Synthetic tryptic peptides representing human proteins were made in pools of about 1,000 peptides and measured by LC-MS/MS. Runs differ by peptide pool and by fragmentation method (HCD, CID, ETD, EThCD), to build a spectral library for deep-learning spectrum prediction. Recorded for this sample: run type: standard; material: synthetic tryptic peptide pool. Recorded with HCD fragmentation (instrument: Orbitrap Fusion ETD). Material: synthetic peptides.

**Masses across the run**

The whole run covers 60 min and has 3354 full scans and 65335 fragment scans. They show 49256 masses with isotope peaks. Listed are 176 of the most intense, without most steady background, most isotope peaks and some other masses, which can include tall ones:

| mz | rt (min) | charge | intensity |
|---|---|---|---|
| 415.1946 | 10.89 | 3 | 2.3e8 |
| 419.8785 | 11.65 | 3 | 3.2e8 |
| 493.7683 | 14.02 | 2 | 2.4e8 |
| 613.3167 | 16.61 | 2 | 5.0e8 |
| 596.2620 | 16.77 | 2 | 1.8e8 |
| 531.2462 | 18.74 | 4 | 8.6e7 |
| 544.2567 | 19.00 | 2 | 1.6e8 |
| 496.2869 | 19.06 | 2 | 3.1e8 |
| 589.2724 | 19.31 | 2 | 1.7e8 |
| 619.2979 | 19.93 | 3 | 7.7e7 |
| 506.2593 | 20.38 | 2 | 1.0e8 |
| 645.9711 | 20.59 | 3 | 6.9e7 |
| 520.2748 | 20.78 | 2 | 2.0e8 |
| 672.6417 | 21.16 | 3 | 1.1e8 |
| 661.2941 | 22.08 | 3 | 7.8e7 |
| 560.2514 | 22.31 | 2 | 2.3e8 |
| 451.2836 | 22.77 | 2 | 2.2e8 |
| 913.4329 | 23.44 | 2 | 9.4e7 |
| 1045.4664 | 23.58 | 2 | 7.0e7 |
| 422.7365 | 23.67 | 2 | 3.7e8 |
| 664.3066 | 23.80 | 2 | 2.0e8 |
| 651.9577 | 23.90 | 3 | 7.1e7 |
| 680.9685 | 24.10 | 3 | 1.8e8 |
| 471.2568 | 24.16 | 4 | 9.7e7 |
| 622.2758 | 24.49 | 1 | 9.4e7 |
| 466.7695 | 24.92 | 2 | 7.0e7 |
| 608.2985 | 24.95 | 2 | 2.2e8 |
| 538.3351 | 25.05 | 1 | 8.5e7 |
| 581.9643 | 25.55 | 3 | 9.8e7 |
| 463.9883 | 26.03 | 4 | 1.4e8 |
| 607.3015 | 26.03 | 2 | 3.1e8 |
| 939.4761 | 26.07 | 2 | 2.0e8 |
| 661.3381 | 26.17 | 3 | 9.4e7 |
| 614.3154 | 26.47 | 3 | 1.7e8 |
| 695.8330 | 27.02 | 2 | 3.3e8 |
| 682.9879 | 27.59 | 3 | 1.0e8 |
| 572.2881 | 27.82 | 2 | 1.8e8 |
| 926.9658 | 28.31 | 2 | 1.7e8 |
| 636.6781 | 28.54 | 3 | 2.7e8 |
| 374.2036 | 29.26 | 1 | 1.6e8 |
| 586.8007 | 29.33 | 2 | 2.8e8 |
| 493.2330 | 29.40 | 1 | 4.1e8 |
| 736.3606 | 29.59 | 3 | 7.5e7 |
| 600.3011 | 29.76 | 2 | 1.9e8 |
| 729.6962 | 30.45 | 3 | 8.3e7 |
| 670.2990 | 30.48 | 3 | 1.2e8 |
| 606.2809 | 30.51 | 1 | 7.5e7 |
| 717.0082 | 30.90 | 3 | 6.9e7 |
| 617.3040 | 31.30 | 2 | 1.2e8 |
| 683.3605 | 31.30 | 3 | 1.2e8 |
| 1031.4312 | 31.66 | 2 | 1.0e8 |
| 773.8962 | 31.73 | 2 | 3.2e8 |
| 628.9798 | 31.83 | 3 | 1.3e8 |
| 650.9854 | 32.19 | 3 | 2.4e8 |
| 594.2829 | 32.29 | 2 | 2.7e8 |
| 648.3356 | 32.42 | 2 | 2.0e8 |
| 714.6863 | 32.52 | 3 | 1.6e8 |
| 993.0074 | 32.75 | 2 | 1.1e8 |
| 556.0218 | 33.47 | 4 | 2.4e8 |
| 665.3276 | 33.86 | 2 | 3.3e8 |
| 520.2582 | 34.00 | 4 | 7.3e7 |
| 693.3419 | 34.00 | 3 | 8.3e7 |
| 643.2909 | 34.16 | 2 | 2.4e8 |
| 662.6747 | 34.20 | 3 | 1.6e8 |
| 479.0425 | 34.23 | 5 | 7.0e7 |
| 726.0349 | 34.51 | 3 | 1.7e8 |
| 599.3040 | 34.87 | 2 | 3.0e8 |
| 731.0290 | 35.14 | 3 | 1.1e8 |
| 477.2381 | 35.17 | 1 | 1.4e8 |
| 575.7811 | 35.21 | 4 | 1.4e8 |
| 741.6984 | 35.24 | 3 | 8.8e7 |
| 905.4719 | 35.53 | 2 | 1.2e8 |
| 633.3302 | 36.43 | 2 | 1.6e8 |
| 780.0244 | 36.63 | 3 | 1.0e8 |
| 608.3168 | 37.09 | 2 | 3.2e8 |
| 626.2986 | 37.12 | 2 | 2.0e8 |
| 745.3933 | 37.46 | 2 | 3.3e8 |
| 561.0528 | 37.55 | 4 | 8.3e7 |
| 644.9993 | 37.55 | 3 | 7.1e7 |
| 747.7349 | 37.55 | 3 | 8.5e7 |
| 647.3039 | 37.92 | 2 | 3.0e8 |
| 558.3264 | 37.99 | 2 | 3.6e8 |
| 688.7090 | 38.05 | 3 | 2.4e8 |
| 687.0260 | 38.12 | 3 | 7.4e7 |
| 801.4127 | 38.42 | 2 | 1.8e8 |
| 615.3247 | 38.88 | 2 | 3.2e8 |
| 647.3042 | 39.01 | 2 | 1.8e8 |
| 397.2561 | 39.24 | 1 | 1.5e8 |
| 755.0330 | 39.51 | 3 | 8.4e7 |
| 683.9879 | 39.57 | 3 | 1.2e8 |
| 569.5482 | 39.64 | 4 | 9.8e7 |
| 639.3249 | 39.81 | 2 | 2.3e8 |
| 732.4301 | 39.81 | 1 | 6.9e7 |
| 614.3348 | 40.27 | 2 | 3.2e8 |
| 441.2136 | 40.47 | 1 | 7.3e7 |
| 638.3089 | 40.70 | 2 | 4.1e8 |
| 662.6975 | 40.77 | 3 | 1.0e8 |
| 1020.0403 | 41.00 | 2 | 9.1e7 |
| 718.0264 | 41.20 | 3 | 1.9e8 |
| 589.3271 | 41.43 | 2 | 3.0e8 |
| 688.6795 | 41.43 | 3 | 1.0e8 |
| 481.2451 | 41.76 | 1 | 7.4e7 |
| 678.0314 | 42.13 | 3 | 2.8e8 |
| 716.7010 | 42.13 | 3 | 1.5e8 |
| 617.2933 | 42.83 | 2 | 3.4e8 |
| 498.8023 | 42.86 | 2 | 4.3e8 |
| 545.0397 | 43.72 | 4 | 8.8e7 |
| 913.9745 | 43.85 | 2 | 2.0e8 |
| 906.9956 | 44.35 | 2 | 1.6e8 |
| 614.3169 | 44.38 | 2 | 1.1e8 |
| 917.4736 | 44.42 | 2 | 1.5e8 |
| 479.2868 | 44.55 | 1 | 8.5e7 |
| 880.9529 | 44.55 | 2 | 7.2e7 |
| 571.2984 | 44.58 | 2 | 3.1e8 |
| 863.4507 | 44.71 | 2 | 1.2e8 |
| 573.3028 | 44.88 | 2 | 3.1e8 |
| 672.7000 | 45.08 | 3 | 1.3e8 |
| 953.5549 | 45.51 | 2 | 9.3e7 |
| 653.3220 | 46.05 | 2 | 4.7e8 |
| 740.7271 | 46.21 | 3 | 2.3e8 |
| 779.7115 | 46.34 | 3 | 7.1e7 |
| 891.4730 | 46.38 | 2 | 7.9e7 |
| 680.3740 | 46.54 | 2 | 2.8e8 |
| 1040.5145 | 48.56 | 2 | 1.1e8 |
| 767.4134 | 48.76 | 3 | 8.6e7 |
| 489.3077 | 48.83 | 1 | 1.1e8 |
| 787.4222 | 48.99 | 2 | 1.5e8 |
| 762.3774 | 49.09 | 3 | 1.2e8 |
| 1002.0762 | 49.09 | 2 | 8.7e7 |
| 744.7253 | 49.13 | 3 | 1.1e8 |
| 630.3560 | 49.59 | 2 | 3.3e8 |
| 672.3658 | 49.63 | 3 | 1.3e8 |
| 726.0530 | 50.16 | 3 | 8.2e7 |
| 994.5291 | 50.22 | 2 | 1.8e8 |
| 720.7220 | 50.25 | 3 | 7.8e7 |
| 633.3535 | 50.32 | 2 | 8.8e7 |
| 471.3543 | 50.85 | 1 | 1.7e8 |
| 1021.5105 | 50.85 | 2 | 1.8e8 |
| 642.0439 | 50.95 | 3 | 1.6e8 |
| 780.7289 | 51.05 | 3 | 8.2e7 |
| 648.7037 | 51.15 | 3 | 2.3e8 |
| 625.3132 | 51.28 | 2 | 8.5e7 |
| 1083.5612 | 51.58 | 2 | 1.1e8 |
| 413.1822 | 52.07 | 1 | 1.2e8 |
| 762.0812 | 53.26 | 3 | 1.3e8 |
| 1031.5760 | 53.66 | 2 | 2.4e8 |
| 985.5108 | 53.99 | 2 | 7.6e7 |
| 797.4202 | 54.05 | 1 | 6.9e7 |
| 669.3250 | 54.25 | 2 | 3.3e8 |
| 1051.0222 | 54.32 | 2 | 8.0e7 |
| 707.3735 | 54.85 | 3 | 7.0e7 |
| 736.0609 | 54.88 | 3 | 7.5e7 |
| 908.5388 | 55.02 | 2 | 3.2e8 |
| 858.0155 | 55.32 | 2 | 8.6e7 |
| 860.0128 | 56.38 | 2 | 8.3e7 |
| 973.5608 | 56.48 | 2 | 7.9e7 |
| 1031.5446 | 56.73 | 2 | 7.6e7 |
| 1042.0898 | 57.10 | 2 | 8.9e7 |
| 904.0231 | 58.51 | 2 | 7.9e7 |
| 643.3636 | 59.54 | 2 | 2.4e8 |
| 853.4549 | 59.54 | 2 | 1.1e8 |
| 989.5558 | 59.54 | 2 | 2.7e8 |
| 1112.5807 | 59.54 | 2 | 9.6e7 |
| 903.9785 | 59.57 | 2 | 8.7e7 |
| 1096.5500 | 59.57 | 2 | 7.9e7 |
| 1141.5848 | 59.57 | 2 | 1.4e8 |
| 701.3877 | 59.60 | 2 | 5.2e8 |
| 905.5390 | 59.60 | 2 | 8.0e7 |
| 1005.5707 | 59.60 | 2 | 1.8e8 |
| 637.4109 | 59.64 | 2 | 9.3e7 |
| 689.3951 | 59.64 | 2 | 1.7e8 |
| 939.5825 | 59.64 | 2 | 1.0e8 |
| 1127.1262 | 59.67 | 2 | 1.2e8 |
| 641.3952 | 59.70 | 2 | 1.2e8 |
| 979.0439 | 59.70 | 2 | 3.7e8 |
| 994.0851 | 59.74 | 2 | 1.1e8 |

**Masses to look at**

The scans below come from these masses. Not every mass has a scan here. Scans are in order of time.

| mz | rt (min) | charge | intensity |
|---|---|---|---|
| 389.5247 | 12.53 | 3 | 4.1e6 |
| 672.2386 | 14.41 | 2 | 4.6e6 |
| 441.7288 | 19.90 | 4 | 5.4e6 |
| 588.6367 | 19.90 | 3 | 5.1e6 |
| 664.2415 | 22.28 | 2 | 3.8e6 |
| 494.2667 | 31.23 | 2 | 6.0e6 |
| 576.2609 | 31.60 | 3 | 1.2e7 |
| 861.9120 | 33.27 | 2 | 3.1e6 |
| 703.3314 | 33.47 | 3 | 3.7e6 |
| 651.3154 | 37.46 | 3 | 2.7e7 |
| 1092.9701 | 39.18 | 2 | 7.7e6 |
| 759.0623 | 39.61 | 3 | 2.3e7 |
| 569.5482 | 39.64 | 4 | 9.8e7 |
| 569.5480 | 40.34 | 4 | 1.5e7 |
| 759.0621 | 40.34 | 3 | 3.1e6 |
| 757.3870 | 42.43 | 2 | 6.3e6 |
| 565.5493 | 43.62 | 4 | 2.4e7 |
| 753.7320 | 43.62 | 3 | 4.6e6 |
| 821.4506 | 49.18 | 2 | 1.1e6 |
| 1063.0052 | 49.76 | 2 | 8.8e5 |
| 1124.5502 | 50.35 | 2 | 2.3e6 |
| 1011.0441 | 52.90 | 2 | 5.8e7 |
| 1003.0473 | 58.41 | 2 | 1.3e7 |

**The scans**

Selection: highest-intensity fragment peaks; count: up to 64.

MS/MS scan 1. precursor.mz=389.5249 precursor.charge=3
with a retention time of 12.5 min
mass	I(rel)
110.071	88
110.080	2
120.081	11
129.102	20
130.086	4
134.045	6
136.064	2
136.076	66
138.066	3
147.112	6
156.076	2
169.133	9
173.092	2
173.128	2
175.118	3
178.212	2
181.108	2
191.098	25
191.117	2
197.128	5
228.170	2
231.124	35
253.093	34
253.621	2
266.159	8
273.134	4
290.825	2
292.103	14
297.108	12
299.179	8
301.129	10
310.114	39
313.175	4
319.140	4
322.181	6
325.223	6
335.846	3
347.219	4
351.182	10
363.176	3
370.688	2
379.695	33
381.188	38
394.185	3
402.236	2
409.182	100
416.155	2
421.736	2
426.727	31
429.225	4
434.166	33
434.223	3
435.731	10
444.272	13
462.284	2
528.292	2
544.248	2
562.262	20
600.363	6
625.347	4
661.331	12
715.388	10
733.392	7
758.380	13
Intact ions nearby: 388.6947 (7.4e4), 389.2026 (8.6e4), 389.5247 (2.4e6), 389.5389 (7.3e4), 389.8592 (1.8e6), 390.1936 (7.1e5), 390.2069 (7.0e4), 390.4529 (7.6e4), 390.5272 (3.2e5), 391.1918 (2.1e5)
Proposed sequence: HDGVPVKHYD (99%)
Peak identities:
110.071  immonium H
134.045  y1
136.076  immonium Y
169.133  int. VP-CO
197.128  int. VP
228.170  int. VK
253.093  b2
253.621  b5^2+
266.159  int. KH
273.134  int. HY-CO
292.103  b3-H2O
297.108  y2
301.129  int. HY
310.114  b3
325.223  int. PVK
370.688  y6-H2O^2+
379.695  y6^2+
381.188  a4
409.182  b4
416.155  y3-H2O
426.727  b8-H2O^2+
429.225  y7^2+
434.166  y3
435.731  b8^2+
462.284  int. PVKH
528.292  int. VKHY
544.248  y4-H2O
562.262  y4
625.347  int. PVKHY
661.331  y5
715.388  b7-H2O
733.392  b7
758.380  y6

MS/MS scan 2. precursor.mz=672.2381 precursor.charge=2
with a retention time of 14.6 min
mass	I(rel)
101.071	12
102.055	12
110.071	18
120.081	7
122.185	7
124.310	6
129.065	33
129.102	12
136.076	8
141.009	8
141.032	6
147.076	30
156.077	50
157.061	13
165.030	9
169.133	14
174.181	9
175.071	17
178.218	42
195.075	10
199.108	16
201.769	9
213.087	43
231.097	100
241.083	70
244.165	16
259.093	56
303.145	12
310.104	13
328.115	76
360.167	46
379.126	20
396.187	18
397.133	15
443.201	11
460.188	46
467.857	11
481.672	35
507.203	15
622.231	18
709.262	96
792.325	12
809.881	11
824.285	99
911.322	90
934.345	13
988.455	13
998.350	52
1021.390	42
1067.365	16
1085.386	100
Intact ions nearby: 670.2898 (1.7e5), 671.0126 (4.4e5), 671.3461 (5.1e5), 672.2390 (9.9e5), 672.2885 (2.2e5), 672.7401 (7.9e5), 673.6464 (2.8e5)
Proposed sequence: EESSSDSDM(ox)GFH (99%)
Peak identities:
102.055  a1
110.071  immonium H
120.081  immonium F
147.076  int. SS-CO
156.077  y1
157.061  int. SS-H2O
175.071  int. SS
231.097  a2
241.083  b2-H2O
259.093  b2
303.145  y2
328.115  b3-H2O
360.167  y3
443.201  y4-CH4SO
507.203  y4
622.231  y5
709.262  y6
824.285  y7
911.322  y8
934.345  y9-CH4SO
998.350  y9
1021.390  y10-CH4SO
1085.386  y10

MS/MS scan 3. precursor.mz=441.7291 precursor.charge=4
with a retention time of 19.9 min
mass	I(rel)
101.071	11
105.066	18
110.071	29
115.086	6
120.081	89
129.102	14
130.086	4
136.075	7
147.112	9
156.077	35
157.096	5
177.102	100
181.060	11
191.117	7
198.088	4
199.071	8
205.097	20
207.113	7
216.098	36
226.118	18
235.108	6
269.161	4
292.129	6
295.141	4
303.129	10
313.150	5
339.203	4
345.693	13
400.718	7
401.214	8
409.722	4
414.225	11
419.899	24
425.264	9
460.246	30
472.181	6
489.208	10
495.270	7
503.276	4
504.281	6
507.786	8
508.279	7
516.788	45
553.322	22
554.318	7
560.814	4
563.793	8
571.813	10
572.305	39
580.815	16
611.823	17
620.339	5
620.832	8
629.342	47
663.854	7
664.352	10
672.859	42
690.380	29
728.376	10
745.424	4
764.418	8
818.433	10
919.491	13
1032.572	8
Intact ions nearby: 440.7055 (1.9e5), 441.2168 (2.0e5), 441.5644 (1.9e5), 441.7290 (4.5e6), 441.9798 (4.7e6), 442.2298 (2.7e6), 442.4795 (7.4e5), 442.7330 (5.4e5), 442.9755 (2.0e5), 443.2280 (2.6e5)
Proposed sequence: GFSQSPQLTQHQRIH (99%)
Peak identities:
101.071  immonium Q
110.071  immonium H
120.081  immonium F
156.077  y1
177.102  a2
198.088  int. SQ-H2O
205.097  b2
207.113  int. FS-CO
216.098  int. SQ
226.118  int. PQ
235.108  int. FS
269.161  y2
292.129  b3
295.141  int. QSP-H2O
303.129  int. SQS
313.150  int. QSP
339.203  int. PQL
345.693  y5^2+
401.214  y6-NH3^2+
409.722  y6^2+
419.899  y10^3+
425.264  y3
460.246  y7^2+
489.208  b5-H2O
507.786  y8-H2O^2+
508.279  y8-NH3^2+
516.788  y8^2+
553.322  y4
554.318  y4 isotope
571.813  y9-H2O^2+
572.305  y9-NH3^2+
580.815  y9^2+
620.339  y10-H2O^2+
620.832  y10-NH3^2+
629.342  y10^2+
663.854  y11-H2O^2+
664.352  y11-NH3^2+
672.859  y11^2+
690.380  y5
728.376  y12-NH3^2+
818.433  y6
919.491  y7
1032.572  y8

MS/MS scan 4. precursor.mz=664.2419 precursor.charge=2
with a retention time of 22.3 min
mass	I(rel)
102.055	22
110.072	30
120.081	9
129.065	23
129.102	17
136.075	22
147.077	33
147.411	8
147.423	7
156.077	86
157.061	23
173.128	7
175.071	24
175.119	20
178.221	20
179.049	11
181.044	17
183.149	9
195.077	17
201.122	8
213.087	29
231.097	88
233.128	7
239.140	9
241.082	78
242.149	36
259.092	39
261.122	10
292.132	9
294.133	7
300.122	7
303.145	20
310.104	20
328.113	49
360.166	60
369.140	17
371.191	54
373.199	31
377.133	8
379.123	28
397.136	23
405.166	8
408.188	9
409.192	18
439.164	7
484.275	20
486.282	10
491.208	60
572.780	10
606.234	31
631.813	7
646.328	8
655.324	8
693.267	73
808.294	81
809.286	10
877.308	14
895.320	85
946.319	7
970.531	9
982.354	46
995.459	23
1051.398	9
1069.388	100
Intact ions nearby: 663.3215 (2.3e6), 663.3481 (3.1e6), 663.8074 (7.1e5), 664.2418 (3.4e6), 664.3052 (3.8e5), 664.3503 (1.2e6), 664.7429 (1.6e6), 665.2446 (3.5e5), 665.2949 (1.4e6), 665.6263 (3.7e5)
Against scan 2, this peptide measures about 15.99 Da lighter. The peaks in common include that scan's b2, y1, y2 and y3. Shifted by that mass: that scan's y4 to 491.208, y5 to 606.234, y6 to 693.267, y7 to 808.294, y8 to 895.320.
Proposed sequence: EESSSDSDMGFH (99%)
Peak identities:
102.055  a1
110.072  immonium H
120.081  immonium F
147.077  int. SS-CO
156.077  y1
157.061  int. SS-H2O
175.071  int. SS
231.097  a2
241.082  b2-H2O
259.092  b2
303.145  y2
328.113  b3-H2O
360.166  y3
377.133  int. SSSD
439.164  y8-H2O^2+
491.208  y4
606.234  y5
693.267  y6
808.294  y7
809.286  y7 isotope
877.308  y8-H2O
895.320  y8
982.354  y9
1069.388  y10

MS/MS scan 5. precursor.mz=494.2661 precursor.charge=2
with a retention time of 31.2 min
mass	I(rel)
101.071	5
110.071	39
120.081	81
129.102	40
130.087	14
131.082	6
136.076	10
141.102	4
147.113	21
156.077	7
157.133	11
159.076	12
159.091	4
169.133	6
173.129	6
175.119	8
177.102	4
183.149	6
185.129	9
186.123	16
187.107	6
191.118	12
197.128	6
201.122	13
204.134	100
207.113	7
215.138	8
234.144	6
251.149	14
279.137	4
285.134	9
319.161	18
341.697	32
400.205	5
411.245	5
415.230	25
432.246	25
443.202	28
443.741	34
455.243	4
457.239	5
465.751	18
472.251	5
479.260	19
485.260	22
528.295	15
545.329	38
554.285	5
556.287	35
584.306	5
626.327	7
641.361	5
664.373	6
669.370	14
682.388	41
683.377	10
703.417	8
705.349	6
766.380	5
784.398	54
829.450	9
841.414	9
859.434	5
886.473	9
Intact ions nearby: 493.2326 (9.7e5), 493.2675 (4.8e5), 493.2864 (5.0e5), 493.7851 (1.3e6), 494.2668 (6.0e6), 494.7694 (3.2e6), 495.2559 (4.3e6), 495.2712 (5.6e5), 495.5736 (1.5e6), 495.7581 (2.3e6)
Proposed sequence: TGFHLLDGK (99%)
Peak identities:
110.071  immonium H
120.081  immonium F
129.102  y1-H2O
130.087  y1-NH3
131.082  a2
147.113  y1
159.076  b2
186.123  y2-H2O
187.107  y2-NH3
204.134  y2
251.149  int. HL
285.134  int. FH
319.161  y3
341.697  y6^2+
415.230  y7^2+
432.246  y4
443.202  b4
443.741  y8^2+
455.243  int. GFHL
479.260  int. HLLD
485.260  p-H2O^2+
528.295  a5
545.329  y5
556.287  b5
664.373  y6-H2O
669.370  b6
682.388  y6
766.380  b7-H2O
784.398  b7
829.450  y7
841.414  b8
886.473  y8

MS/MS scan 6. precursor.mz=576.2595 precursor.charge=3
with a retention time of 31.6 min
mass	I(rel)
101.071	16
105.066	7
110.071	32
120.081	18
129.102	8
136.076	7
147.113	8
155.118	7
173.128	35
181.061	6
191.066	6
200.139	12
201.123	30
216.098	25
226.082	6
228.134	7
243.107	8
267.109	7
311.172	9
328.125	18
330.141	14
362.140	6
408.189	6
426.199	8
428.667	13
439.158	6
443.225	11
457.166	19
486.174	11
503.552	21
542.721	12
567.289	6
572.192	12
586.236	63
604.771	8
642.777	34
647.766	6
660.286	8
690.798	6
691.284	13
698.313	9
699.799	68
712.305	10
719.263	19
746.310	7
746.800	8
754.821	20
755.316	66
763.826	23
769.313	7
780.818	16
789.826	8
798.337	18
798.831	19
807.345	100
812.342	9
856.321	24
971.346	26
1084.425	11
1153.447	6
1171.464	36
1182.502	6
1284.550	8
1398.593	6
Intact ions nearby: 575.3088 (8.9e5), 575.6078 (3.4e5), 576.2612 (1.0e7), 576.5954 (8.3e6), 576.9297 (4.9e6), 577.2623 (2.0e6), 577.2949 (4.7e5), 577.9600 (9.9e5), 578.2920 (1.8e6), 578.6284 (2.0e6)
Proposed sequence: LSQNLSLDHFDEHGD (99%)
Peak identities:
101.071  immonium Q
110.071  immonium H
120.081  immonium F
173.128  a2
191.066  y2
200.139  int. NL-CO
201.123  b2
216.098  int. SQ
228.134  int. NL
243.107  int. QN
267.109  int. EH
311.172  b3-H2O
328.125  y3
330.141  int. SQN
426.199  b4-NH3
428.667  y7^2+
439.158  y4-H2O
443.225  b4
457.166  y4
486.174  y8^2+
542.721  y9^2+
572.192  y5
586.236  y10^2+
642.777  y11^2+
690.798  y12-H2O^2+
691.284  y12-NH3^2+
699.799  y12^2+
719.263  y6
754.821  y13-H2O^2+
755.316  y13-NH3^2+
763.826  y13^2+
798.337  y14-H2O^2+
798.831  y14-NH3^2+
807.345  y14^2+
856.321  y7
971.346  y8
1084.425  y9
1153.447  y10-H2O
1171.464  y10
1284.550  y11
1398.593  y12

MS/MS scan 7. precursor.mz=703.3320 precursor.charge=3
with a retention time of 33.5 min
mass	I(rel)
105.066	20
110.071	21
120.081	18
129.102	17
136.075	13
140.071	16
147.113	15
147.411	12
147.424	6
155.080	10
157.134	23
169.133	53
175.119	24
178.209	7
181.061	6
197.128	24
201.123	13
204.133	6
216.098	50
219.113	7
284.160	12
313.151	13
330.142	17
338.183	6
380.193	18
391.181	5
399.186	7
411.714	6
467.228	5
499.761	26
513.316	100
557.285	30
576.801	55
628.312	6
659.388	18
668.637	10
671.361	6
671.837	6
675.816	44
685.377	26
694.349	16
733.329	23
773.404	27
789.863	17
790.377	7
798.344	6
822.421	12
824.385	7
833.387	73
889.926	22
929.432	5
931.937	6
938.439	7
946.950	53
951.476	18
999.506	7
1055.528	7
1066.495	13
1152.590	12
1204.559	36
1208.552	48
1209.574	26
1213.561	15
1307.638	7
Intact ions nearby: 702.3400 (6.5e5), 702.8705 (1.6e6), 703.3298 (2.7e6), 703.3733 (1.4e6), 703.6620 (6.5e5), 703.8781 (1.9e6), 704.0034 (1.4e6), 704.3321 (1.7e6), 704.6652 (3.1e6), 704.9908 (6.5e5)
Proposed sequence: SQNLSLDHFDEHGDPLQR (99%)
Peak identities:
110.071  immonium H
120.081  immonium F
175.119  y1
201.123  int. LS
216.098  b2
330.142  b3
411.714  y7^2+
467.228  y8-H2O^2+
513.316  y4
675.816  y11^2+
733.329  y12^2+
789.863  y13^2+
790.377  y13^2+ isotope
798.344  b14^2+
822.421  y7
824.385  y14-H2O^2+
833.387  y14^2+
889.926  y15^2+
938.439  y16-NH3^2+
946.950  y16^2+
951.476  y8
1066.495  y9
1213.561  y10

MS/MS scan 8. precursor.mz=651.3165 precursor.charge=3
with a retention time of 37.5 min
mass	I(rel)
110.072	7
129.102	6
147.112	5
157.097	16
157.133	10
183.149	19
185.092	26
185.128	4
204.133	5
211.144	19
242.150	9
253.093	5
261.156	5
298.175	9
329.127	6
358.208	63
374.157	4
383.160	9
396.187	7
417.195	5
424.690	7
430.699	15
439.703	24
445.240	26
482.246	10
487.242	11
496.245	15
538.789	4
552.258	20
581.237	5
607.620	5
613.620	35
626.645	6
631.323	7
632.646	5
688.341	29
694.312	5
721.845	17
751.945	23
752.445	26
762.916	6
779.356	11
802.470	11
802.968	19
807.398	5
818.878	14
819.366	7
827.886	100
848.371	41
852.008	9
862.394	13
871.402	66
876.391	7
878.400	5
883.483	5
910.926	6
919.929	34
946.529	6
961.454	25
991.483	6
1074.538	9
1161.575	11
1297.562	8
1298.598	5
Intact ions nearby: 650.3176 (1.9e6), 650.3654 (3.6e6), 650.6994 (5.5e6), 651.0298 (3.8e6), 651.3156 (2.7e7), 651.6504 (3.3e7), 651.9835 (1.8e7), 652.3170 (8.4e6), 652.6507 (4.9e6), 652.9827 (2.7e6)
Proposed sequence: LPSPDSGHSLLC(cam)GWSPGGK (99%)
Peak identities:
110.072  immonium H
129.102  y1-H2O
147.112  y1
157.097  int. PS-CO
183.149  a2
185.092  int. PS
204.133  y2
211.144  b2
261.156  y3
298.175  b3
358.208  y4
396.187  b8^2+
424.690  y8^2+
430.699  b9-H2O^2+
439.703  b9^2+
445.240  y5
487.242  b10-H2O^2+
496.245  b10^2+
552.258  y16^3+
581.237  int. PDSGHS
613.620  y18^3+
631.323  y6
688.341  y7
721.845  y14^2+
779.356  y15^2+
818.878  y16-H2O^2+
819.366  y16-NH3^2+
827.886  y16^2+
848.371  y8
862.394  y17-H2O^2+
871.402  y17^2+
878.400  b9
910.926  y18-H2O^2+
919.929  y18^2+
961.454  y9
991.483  b10
1074.538  y10
1161.575  y11

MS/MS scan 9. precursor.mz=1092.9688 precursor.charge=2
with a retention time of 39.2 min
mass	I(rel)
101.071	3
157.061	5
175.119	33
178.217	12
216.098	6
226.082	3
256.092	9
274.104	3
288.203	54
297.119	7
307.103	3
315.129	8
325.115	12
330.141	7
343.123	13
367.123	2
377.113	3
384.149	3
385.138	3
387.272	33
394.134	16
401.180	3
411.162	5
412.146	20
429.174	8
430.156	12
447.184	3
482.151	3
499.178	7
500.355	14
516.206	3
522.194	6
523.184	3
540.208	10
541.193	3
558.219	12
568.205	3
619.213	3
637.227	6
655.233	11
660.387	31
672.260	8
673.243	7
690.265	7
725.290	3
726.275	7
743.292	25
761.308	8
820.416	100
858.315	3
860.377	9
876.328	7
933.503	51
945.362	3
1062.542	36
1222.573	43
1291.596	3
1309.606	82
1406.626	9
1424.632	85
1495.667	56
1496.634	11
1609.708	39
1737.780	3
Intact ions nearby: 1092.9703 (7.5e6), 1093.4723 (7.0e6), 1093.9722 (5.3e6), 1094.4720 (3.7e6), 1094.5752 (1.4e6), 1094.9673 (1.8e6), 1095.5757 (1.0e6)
Proposed sequence: EGSSSQNADSC(cam)EIC(cam)C(cam)LVLR (99%)
Peak identities:
101.071  immonium Q
175.119  y1
216.098  int. SQ
256.092  b3-H2O
274.104  b3
288.203  y2
330.141  int. SQN
343.123  b4-H2O
377.113  int. SC(cam)E
387.272  y3
401.180  int. SQNA
429.174  int. QNAD
430.156  b5-H2O
500.355  y4
558.219  b6-H2O
660.387  y5
672.260  b7-H2O
673.243  b7-NH3
690.265  b7
743.292  b8-H2O
761.308  b8
820.416  y6
858.315  b9-H2O
860.377  y14-H2O^2+
876.328  b9
933.503  y7
945.362  b10-H2O
1062.542  y8
1222.573  y9
1291.596  y10-H2O
1309.606  y10
1406.626  y11-H2O
1424.632  y11
1495.667  y12
1609.708  y13
1737.780  y14

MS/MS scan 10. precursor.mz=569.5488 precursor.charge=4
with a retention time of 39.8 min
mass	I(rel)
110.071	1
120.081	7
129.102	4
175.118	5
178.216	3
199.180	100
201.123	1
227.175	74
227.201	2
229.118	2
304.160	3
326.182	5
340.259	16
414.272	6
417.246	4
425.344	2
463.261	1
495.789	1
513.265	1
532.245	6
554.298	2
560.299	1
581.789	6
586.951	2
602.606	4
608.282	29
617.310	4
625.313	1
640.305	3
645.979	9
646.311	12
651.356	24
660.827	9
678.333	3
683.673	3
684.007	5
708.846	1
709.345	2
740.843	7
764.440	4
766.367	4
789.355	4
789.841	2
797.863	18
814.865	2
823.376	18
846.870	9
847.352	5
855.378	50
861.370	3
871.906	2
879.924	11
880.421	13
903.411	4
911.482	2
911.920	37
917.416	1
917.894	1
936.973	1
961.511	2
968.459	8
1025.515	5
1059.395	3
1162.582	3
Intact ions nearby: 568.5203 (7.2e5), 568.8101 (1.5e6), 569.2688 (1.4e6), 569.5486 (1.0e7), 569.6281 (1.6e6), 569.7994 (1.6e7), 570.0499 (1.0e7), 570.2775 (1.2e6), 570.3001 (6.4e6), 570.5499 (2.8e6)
Proposed sequence: ILLLIDNC(cam)SAHNM(ox)LPHLER (99%)
Peak identities:
110.071  immonium H
175.118  y1
199.180  a2
201.123  int. ID-CO
227.175  b2
229.118  int. ID
304.160  y2
326.182  y5^2+
340.259  b3
417.246  y3
513.265  y8^2+
532.245  y13^3+
554.298  y4
581.789  y9^2+
608.282  y15^3+
617.310  y10^2+
645.979  y16^3+
646.311  y16^3+ isotope
651.356  y5
660.827  y11^2+
683.673  y17^3+
684.007  y17^3+ isotope
708.846  y12-CH4SO^2+
709.345  y12-CH4SO^2+ isotope
740.843  y12^2+
764.440  y6
789.355  y13-NH3^2+
797.863  y13^2+
823.376  y14-CH4SO^2+
846.870  y14-NH3^2+
855.378  y14^2+
879.924  y15-CH4SO^2+
880.421  y15-CH4SO^2+ isotope
903.411  y15-NH3^2+
911.482  y7
911.920  y15^2+
961.511  y8-CH4SO
968.459  y16^2+
1025.515  y8
1162.582  y9

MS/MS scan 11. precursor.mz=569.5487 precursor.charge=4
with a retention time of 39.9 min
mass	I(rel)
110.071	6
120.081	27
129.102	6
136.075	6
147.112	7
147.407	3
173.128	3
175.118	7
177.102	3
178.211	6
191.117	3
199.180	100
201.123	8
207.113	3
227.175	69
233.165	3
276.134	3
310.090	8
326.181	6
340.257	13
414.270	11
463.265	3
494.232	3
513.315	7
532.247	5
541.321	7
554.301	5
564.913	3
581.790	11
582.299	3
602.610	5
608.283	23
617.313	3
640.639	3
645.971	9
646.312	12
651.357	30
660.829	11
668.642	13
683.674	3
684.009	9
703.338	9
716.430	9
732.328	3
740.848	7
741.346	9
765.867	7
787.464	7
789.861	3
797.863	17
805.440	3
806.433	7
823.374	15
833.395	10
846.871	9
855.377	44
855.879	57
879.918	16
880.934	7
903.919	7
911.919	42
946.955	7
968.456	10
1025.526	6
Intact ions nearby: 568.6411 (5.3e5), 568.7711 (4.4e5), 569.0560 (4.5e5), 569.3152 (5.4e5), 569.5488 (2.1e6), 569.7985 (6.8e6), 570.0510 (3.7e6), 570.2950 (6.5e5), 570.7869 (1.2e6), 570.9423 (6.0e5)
The same precursor as scan 10 and at about the same time. Recurring here: scan 10's y13^2+, y13^3+, y14^2+, y15^2+, y15^3+, y16^2+, y16^3+ and y17^3+.
Proposed sequence: ILLLIDNC(cam)SAHNM(ox)LPHLER (99%)
Peak identities:
110.071  immonium H
175.118  y1
199.180  a2
227.175  b2
326.181  y5^2+
340.257  b3
494.232  y12^3+
532.247  y13^3+
554.301  y4
581.790  y9^2+
582.299  y9^2+ isotope
608.283  y15^3+
617.313  y10^2+
645.971  y16^3+
646.312  y16^3+ isotope
651.357  y5
660.829  y11^2+
683.674  y17^3+
732.328  y12-NH3^2+
740.848  y12^2+
741.346  y12^2+ isotope
765.867  y13-CH4SO^2+
797.863  y13^2+
823.374  y14-CH4SO^2+
846.871  y14-NH3^2+
855.377  y14^2+
855.879  y14^2+ isotope
879.918  y15-CH4SO^2+
911.919  y15^2+
968.456  y16^2+
1025.526  y8

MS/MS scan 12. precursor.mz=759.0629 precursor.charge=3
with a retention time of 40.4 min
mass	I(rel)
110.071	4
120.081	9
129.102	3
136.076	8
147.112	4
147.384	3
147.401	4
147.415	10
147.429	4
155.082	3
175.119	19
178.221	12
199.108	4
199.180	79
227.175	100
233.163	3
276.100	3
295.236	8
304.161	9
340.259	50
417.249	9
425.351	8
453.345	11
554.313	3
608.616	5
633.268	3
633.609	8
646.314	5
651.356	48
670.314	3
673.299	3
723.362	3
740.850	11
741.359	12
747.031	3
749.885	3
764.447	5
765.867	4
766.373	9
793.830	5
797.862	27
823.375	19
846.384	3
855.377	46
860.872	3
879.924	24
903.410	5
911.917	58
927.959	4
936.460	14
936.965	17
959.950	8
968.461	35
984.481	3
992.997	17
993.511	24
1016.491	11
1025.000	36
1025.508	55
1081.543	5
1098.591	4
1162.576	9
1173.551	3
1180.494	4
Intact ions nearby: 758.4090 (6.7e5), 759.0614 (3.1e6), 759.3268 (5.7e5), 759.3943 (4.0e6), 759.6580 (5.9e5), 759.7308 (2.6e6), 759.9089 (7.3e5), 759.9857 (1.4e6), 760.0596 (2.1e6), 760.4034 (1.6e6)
The same neutral mass as scan 10, in a different charge state. Shared peaks include scan 10's y3, y5, y6, y9, y13^2+, y14^2+, y15^2+ and y16^2+.
Proposed sequence: ILLLIDNC(cam)SAHNM(ox)LPHLER (99%)
Peak identities:
110.071  immonium H
175.119  y1
199.180  a2
227.175  b2
304.161  y2
340.259  b3
417.249  y3
425.351  a4
453.345  b4
651.356  y5
764.447  y6
765.867  y13-CH4SO^2+
797.862  y13^2+
823.375  y14-CH4SO^2+
855.377  y14^2+
879.924  y15-CH4SO^2+
903.410  y15-NH3^2+
911.917  y15^2+
936.460  y16-CH4SO^2+
936.965  y16-CH4SO^2+ isotope
959.950  y16-NH3^2+
968.461  y16^2+
992.997  y17-CH4SO^2+
993.511  y17-CH4SO^2+ isotope
1016.491  y17-NH3^2+
1025.000  y17^2+
1025.508  y17^2+ isotope
1081.543  y18^2+
1098.591  y9-CH4SO
1162.576  y9

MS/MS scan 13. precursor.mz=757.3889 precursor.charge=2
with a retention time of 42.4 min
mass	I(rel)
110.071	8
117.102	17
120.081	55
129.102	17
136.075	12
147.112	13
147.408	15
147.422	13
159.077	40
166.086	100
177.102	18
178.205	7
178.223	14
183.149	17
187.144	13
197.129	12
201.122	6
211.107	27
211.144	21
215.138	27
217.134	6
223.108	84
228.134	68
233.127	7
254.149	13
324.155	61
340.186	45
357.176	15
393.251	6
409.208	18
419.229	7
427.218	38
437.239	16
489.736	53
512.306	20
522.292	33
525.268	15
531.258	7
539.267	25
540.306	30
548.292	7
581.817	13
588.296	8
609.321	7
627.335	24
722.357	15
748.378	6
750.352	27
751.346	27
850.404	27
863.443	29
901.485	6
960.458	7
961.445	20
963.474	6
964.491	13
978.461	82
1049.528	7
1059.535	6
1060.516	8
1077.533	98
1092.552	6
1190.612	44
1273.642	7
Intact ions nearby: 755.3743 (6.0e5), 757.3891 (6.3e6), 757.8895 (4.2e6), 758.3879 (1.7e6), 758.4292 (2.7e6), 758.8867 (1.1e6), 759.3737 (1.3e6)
Proposed sequence: VQEQQHLDVLTGF (99%)
Peak identities:
110.071  immonium H
120.081  immonium F
159.077  int. TG
166.086  y1
187.144  int. LT-CO
197.129  int. LT-H2O
211.107  b2-NH3
215.138  int. LT
223.108  y2
228.134  b2
324.155  y3
357.176  b3
419.229  y4-H2O
437.239  y4
489.736  b8^2+
539.267  b9^2+
722.357  a6
748.378  p-H2O^2+
750.352  b6
863.443  b7
901.485  y8
960.458  b8-H2O
961.445  b8-NH3
978.461  b8
1049.528  a9
1077.533  b9
1190.612  b10
1273.642  b11-H2O

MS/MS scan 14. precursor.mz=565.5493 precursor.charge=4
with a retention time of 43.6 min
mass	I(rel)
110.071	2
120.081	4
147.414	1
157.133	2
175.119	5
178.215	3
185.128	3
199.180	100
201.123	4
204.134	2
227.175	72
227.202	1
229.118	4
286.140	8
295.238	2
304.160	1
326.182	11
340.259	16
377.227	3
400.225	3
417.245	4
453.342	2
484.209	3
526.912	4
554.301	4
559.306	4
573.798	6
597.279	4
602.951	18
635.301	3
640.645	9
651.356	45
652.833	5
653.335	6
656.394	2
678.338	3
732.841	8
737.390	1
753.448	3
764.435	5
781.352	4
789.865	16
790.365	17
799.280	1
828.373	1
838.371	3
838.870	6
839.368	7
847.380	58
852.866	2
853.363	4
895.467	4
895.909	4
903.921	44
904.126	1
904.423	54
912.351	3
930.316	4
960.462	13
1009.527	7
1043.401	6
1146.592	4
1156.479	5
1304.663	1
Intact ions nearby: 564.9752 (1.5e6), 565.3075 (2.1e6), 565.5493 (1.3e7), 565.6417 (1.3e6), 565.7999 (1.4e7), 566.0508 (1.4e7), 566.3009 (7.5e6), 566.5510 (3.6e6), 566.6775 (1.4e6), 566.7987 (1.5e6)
Against scan 11, this peptide measures about 16.00 Da lighter. The peaks in common include scan 11's b2, b3, y1, y4, y5 and y5^2+. Moved by the same mass, divided by the ion's charge: that scan's y8 to 1009.527, y9^2+ to 573.798, y11^2+ to 652.833, y12^2+ to 732.841, y13^2+ to 789.865.
Proposed sequence: ILLLIDNC(cam)SAHNMLPHLER (99%)
Peak identities:
110.071  immonium H
175.119  y1
199.180  a2
201.123  int. ID-CO
227.175  b2
229.118  int. ID
304.160  y2
326.182  y5^2+
340.259  b3
417.245  y3
453.342  b4
526.912  y13^3+
554.301  y4
573.798  y9^2+
602.951  y15^3+
640.645  y16^3+
651.356  y5
652.833  y11^2+
653.335  y11^2+ isotope
678.338  y17^3+
732.841  y12^2+
764.435  y6
781.352  y13-NH3^2+
789.865  y13^2+
790.365  y13^2+ isotope
838.371  y14-H2O^2+
838.870  y14-NH3^2+
839.368  y14-NH3^2+ isotope
847.380  y14^2+
903.921  y15^2+
904.423  y15^2+ isotope
960.462  y16^2+
1009.527  y8
1146.592  y9
1304.663  y11

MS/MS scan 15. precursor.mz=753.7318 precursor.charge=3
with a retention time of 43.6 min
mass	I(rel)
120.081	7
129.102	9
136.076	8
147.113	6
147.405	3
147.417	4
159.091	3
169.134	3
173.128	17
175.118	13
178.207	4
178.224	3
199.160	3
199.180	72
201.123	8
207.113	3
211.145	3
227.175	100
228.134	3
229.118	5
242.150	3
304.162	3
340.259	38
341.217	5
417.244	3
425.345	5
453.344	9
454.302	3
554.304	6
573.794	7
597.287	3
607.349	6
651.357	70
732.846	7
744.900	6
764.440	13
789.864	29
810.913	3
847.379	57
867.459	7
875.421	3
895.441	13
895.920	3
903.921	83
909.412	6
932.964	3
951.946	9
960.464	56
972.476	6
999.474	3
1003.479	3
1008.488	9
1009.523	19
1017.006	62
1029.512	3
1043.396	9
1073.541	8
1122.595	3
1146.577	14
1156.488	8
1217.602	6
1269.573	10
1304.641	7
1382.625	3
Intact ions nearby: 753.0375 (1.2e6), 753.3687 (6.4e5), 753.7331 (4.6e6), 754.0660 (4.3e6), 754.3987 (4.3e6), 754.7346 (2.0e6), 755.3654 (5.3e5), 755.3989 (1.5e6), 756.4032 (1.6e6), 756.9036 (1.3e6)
Same neutral mass as scan 14, in a different charge state and at about the same time. Shared peaks include scan 14's y9, y9^2+, y11, y12^2+, y13^2+, y14^2+, y15^2+ and y16^2+.
Proposed sequence: ILLLIDNC(cam)SAHNMLPHLER (99%)
Peak identities:
175.118  y1
199.180  a2
201.123  int. ID-CO
211.145  int. LP
227.175  b2
229.118  int. ID
304.162  y2
340.259  b3
417.244  y3
425.345  a4
453.344  b4
554.304  y4
573.794  y9^2+
651.357  y5
732.846  y12^2+
764.440  y6
789.864  y13^2+
847.379  y14^2+
903.921  y15^2+
951.946  y16-NH3^2+
960.464  y16^2+
1008.488  y17-NH3^2+
1009.523  y8
1017.006  y17^2+
1073.541  y18^2+
1146.577  y9
1304.641  y11

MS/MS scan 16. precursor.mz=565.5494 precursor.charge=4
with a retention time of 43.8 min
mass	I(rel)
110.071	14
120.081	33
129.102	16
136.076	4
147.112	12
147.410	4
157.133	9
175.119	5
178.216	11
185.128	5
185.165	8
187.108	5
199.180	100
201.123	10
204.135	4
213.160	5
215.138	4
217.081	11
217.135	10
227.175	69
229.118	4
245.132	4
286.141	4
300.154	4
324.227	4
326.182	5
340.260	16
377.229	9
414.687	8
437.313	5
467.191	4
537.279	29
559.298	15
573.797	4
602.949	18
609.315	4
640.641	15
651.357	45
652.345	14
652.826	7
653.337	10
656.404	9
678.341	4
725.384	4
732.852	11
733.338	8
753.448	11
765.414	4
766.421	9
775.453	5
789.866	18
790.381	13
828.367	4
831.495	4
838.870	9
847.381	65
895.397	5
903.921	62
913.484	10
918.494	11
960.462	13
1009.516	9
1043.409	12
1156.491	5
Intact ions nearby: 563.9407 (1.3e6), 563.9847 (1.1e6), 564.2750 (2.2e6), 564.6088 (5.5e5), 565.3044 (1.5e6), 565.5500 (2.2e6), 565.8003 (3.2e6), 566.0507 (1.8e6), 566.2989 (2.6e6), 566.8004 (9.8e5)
Same precursor as scan 14 and at about the same time. The peaks in common include scan 14's y12^2+, y13^2+, y14^2+, y15^2+, y15^3+, y16^2+, y16^3+ and y17^3+.
Proposed sequence: ILLLIDNC(cam)SAHNMLPHLER (99%)
Peak identities:
110.071  immonium H
175.119  y1
199.180  a2
201.123  int. ID-CO
217.135  int. ML-CO
227.175  b2
229.118  int. ID
245.132  int. ML
326.182  y5^2+
340.260  b3
537.279  y4-NH3
573.797  y9^2+
602.949  y15^3+
609.315  y10^2+
640.641  y16^3+
651.357  y5
652.826  y11^2+
653.337  y11^2+ isotope
678.341  y17^3+
732.852  y12^2+
789.866  y13^2+
790.381  y13^2+ isotope
838.870  y14-NH3^2+
847.381  y14^2+
903.921  y15^2+
960.462  y16^2+
1009.516  y8

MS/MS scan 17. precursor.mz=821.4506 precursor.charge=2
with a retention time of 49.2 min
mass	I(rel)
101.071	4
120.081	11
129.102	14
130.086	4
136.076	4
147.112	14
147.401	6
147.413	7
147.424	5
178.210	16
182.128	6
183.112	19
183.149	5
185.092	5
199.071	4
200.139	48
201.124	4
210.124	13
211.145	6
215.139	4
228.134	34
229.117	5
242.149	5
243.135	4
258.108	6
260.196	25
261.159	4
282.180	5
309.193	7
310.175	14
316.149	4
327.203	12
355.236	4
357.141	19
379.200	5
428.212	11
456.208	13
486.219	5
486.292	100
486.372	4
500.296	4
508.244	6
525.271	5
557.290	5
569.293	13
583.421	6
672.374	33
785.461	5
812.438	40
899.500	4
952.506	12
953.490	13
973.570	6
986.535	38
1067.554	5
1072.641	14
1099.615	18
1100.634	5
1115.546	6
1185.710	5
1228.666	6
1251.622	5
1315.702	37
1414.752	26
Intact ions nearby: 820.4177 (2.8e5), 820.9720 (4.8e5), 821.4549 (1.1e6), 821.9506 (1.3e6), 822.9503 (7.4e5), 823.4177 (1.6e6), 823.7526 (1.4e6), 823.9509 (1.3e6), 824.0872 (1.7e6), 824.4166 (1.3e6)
Proposed sequence: QVVSELSNIWPELK (99%)
Peak identities:
101.071  a1
129.102  y1-H2O
130.086  y1-NH3
147.112  y1
183.112  int. LS-H2O
200.139  a2
201.124  int. LS
210.124  b2-H2O
215.139  int. EL-CO
228.134  b2
243.135  int. EL
260.196  y2
309.193  b3-H2O
310.175  b3-NH3
316.149  int. VSE
327.203  b3
486.292  y4
525.271  b5-H2O
672.374  y5
785.461  y6
812.438  p-H2O^2+
899.500  y7
952.506  b9-H2O
953.490  b9-NH3
986.535  y8
1099.615  y9
1100.634  y9 isotope
1228.666  y10
1315.702  y11
1414.752  y12

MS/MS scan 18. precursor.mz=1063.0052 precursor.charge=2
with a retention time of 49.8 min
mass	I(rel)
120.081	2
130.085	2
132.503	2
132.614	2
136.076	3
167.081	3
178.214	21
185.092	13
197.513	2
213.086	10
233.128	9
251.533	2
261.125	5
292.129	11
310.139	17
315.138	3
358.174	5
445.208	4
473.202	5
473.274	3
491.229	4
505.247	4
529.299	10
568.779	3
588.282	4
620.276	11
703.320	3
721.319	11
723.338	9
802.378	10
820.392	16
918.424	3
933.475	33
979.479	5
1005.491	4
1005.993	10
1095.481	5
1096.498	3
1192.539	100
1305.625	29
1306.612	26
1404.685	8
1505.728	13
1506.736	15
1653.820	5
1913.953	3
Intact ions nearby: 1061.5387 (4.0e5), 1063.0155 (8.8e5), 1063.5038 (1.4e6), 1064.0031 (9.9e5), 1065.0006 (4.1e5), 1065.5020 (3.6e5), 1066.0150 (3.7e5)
Proposed sequence: DPPYFTVLPGWEYRQEAG (99%)
Peak identities:
120.081  immonium F
136.076  immonium Y
185.092  a2
213.086  b2
233.128  int. PY-CO
261.125  int. PY
292.129  b3-H2O
310.139  b3
358.174  int. PPY
445.208  a4
473.202  b4
505.247  int. PPYF
620.276  b5
703.320  b6-H2O
721.319  b6
723.338  y6
802.378  b7-H2O
820.392  b7
933.475  b8
1005.491  y17^2+
1095.481  y9
1096.498  y9 isotope
1192.539  y10
1305.625  y11
1306.612  y11 isotope
1404.685  y12
1505.728  y13
1506.736  y13 isotope

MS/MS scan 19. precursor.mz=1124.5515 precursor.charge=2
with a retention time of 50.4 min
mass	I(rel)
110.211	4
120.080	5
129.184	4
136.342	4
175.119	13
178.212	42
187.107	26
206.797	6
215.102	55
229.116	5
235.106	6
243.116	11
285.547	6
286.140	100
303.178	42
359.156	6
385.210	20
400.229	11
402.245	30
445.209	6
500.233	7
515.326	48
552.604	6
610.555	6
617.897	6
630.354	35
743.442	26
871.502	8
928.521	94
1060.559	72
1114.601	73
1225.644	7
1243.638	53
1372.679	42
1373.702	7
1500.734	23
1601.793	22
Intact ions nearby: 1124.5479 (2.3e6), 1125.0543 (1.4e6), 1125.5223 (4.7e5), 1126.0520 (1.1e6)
Proposed sequence: DVAVDFTQEEWGQLDLVQR (99%)
Peak identities:
120.080  immonium F
175.119  y1
187.107  a2
215.102  b2
229.116  int. LD
286.140  b3
303.178  y2
359.156  int. TQE
385.210  b4
402.245  y3
500.233  b5
515.326  y4
630.354  y5
743.442  y6
871.502  y7
928.521  y8
1114.601  y9
1225.644  y10-H2O
1243.638  y10
1372.679  y11
1373.702  y11 isotope
1500.734  y12
1601.793  y13

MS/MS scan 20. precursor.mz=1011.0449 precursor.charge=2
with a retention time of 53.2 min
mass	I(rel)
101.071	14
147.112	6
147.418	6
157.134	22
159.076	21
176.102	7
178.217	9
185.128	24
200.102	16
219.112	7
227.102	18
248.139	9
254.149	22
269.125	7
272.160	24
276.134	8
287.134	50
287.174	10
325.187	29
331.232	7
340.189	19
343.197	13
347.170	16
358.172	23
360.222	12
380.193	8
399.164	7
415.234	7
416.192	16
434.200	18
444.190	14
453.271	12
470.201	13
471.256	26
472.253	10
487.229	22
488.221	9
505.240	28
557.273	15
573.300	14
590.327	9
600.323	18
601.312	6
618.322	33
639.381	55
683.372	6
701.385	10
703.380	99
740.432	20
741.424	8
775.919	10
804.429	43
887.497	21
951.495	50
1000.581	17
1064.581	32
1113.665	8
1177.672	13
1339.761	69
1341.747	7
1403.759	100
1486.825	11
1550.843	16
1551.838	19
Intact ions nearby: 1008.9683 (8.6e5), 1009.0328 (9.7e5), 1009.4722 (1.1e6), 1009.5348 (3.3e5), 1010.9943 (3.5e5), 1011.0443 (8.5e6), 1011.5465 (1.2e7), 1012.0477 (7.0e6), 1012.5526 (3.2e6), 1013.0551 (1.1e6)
Proposed sequence: AISAQFPELLFTPM(ox)QAIK (98%)
Peak identities:
101.071  immonium Q
147.112  y1
157.134  a2
159.076  int. SA
185.128  b2
200.102  int. AQ
227.102  int. PE
248.139  int. QF-CO
254.149  b3-H2O
269.125  int. SAQ-H2O
272.160  b3
276.134  int. QF
287.134  int. SAQ
325.187  b4-H2O
331.232  y3
340.189  int. PEL
343.197  b4
347.170  int. AQF
434.200  int. SAQF
444.190  int. PM(ox)QA
453.271  int. PELL
471.256  b5
472.253  b5 isotope
557.273  int. PM(ox)QAI
590.327  a6
618.322  b6
639.381  y6-CH4SO
701.385  int. PELLFT
703.380  y6
740.432  y7-CH4SO
741.424  y7-CH4SO isotope
775.919  y13^2+
804.429  y7
887.497  y8-CH4SO
951.495  y8
1000.581  y9-CH4SO
1064.581  y9
1113.665  y10-CH4SO
1177.672  y10
1339.761  y12-CH4SO
1403.759  y12
1486.825  y13-CH4SO
1550.843  y13
1551.838  y13 isotope

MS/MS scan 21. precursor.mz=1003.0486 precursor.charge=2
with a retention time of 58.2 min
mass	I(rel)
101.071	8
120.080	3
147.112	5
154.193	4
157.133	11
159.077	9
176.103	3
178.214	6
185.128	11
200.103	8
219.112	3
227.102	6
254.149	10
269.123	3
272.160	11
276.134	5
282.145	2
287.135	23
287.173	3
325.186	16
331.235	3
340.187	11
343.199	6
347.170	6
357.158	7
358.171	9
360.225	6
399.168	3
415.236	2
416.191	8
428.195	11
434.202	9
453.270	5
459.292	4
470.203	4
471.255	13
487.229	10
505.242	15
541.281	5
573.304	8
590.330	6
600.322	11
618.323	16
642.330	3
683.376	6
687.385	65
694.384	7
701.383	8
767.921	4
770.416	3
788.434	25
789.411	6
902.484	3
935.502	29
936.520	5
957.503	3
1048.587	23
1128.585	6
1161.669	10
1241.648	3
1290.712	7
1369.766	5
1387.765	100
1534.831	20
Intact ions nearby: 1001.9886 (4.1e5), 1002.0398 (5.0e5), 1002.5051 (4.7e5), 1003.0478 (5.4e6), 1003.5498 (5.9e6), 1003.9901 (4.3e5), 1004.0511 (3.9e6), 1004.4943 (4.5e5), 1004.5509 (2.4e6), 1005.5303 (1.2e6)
Compared with scan 20, this peptide measures about 15.99 Da lighter. Shared peaks include scan 20's b2, b3, b4, b5, b6, y1 and y3. Shifted by that mass: scan 20's y6 to 687.385, y7 to 788.434, y8 to 935.502, y9 to 1048.587, y10 to 1161.669.
Proposed sequence: AISAQFPELLFTPMQAIK (99%)
Peak identities:
101.071  immonium Q
120.080  immonium F
147.112  y1
157.133  a2
159.077  int. SA
185.128  b2
200.103  int. AQ
227.102  int. PE
254.149  b3-H2O
269.123  int. SAQ-H2O
272.160  b3
276.134  int. QF
287.135  int. SAQ
325.186  b4-H2O
331.235  y3
340.187  int. PEL
343.199  b4
347.170  int. AQF
357.158  int. PMQ
428.195  int. PMQA
434.202  int. SAQF
453.270  int. PELL
459.292  y4
471.255  b5
541.281  int. PMQAI
573.304  y5-NH3
590.330  y5
618.323  b6
687.385  y6
694.384  y12^2+
701.383  int. PELLFT
767.921  y13^2+
770.416  y7-H2O
788.434  y7
935.502  y8
936.520  y8 isotope
957.503  b9
1048.587  y9
1161.669  y10
1290.712  y11
1369.766  y12-H2O
1387.765  y12
1534.831  y13

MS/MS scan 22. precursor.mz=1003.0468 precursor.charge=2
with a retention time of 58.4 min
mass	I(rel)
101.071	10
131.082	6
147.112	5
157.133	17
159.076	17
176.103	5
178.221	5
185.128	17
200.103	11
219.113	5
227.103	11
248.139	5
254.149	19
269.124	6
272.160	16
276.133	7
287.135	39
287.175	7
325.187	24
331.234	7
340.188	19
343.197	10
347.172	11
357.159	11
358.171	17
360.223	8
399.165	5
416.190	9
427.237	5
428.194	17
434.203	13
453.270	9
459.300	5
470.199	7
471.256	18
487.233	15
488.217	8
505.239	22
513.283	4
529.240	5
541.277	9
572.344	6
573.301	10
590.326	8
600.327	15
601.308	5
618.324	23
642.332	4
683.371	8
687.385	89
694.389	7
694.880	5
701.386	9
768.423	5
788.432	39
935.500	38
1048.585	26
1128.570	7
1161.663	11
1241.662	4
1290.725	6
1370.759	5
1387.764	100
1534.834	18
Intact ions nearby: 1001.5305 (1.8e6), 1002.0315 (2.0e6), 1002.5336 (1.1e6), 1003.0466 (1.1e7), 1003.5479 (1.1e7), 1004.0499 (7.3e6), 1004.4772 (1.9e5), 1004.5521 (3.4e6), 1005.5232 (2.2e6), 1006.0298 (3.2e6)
Same precursor as scan 21 and at about the same time. The peaks in common include scan 21's y6, y7, y8, y9, y10, y12, y12^2+ and y13.
Proposed sequence: AISAQFPELLFTPMQAIK (99%)
Peak identities:
101.071  immonium Q
131.082  int. SA-CO
147.112  y1
157.133  a2
159.076  int. SA
185.128  b2
200.103  int. AQ
227.103  int. PE
248.139  int. QF-CO
254.149  b3-H2O
269.124  int. SAQ-H2O
272.160  b3
276.133  int. QF
287.135  int. SAQ
325.187  b4-H2O
331.234  y3
340.188  int. PEL
343.197  b4
347.172  int. AQF
357.159  int. PMQ
428.194  int. PMQA
434.203  int. SAQF
453.270  int. PELL
471.256  b5
541.277  int. PMQAI
573.301  y5-NH3
590.326  y5
618.324  b6
687.385  y6
694.389  y12^2+
694.880  y12^2+ isotope
701.386  int. PELLFT
788.432  y7
935.500  y8
1048.585  y9
1161.663  y10
1387.764  y12
1534.834  y13

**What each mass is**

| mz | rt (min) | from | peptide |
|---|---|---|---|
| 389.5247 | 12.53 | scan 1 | HDGVPVKHYD |
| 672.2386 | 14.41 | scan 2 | EESSSDSDM(ox)GFH |
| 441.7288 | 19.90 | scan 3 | GFSQSPQLTQHQRIH |
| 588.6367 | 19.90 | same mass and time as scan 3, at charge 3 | GFSQSPQLTQHQRIH |
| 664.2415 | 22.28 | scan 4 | EESSSDSDMGFH |
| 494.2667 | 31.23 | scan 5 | TGFHLLDGK |
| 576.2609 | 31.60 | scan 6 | LSQNLSLDHFDEHGD |
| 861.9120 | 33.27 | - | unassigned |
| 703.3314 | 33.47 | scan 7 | SQNLSLDHFDEHGDPLQR |
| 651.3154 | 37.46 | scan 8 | LPSPDSGHSLLC(cam)GWSPGGK |
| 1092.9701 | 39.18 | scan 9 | EGSSSQNADSC(cam)EIC(cam)C(cam)LVLR |
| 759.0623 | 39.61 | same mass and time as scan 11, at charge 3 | ILLLIDNC(cam)SAHNM(ox)LPHLER |
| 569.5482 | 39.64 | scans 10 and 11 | ILLLIDNC(cam)SAHNM(ox)LPHLER |
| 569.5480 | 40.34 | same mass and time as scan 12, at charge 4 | ILLLIDNC(cam)SAHNM(ox)LPHLER |
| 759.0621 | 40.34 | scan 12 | ILLLIDNC(cam)SAHNM(ox)LPHLER |
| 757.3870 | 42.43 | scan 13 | VQEQQHLDVLTGF |
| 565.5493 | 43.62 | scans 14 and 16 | ILLLIDNC(cam)SAHNMLPHLER |
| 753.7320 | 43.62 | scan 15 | ILLLIDNC(cam)SAHNMLPHLER |
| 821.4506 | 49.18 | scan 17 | QVVSELSNIWPELK |
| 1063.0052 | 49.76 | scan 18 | DPPYFTVLPGWEYRQEAG |
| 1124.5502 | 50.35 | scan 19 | DVAVDFTQEEWGQLDLVQR |
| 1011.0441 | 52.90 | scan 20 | AISAQFPELLFTPM(ox)QAIK |
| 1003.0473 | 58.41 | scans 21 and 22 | AISAQFPELLFTPMQAIK |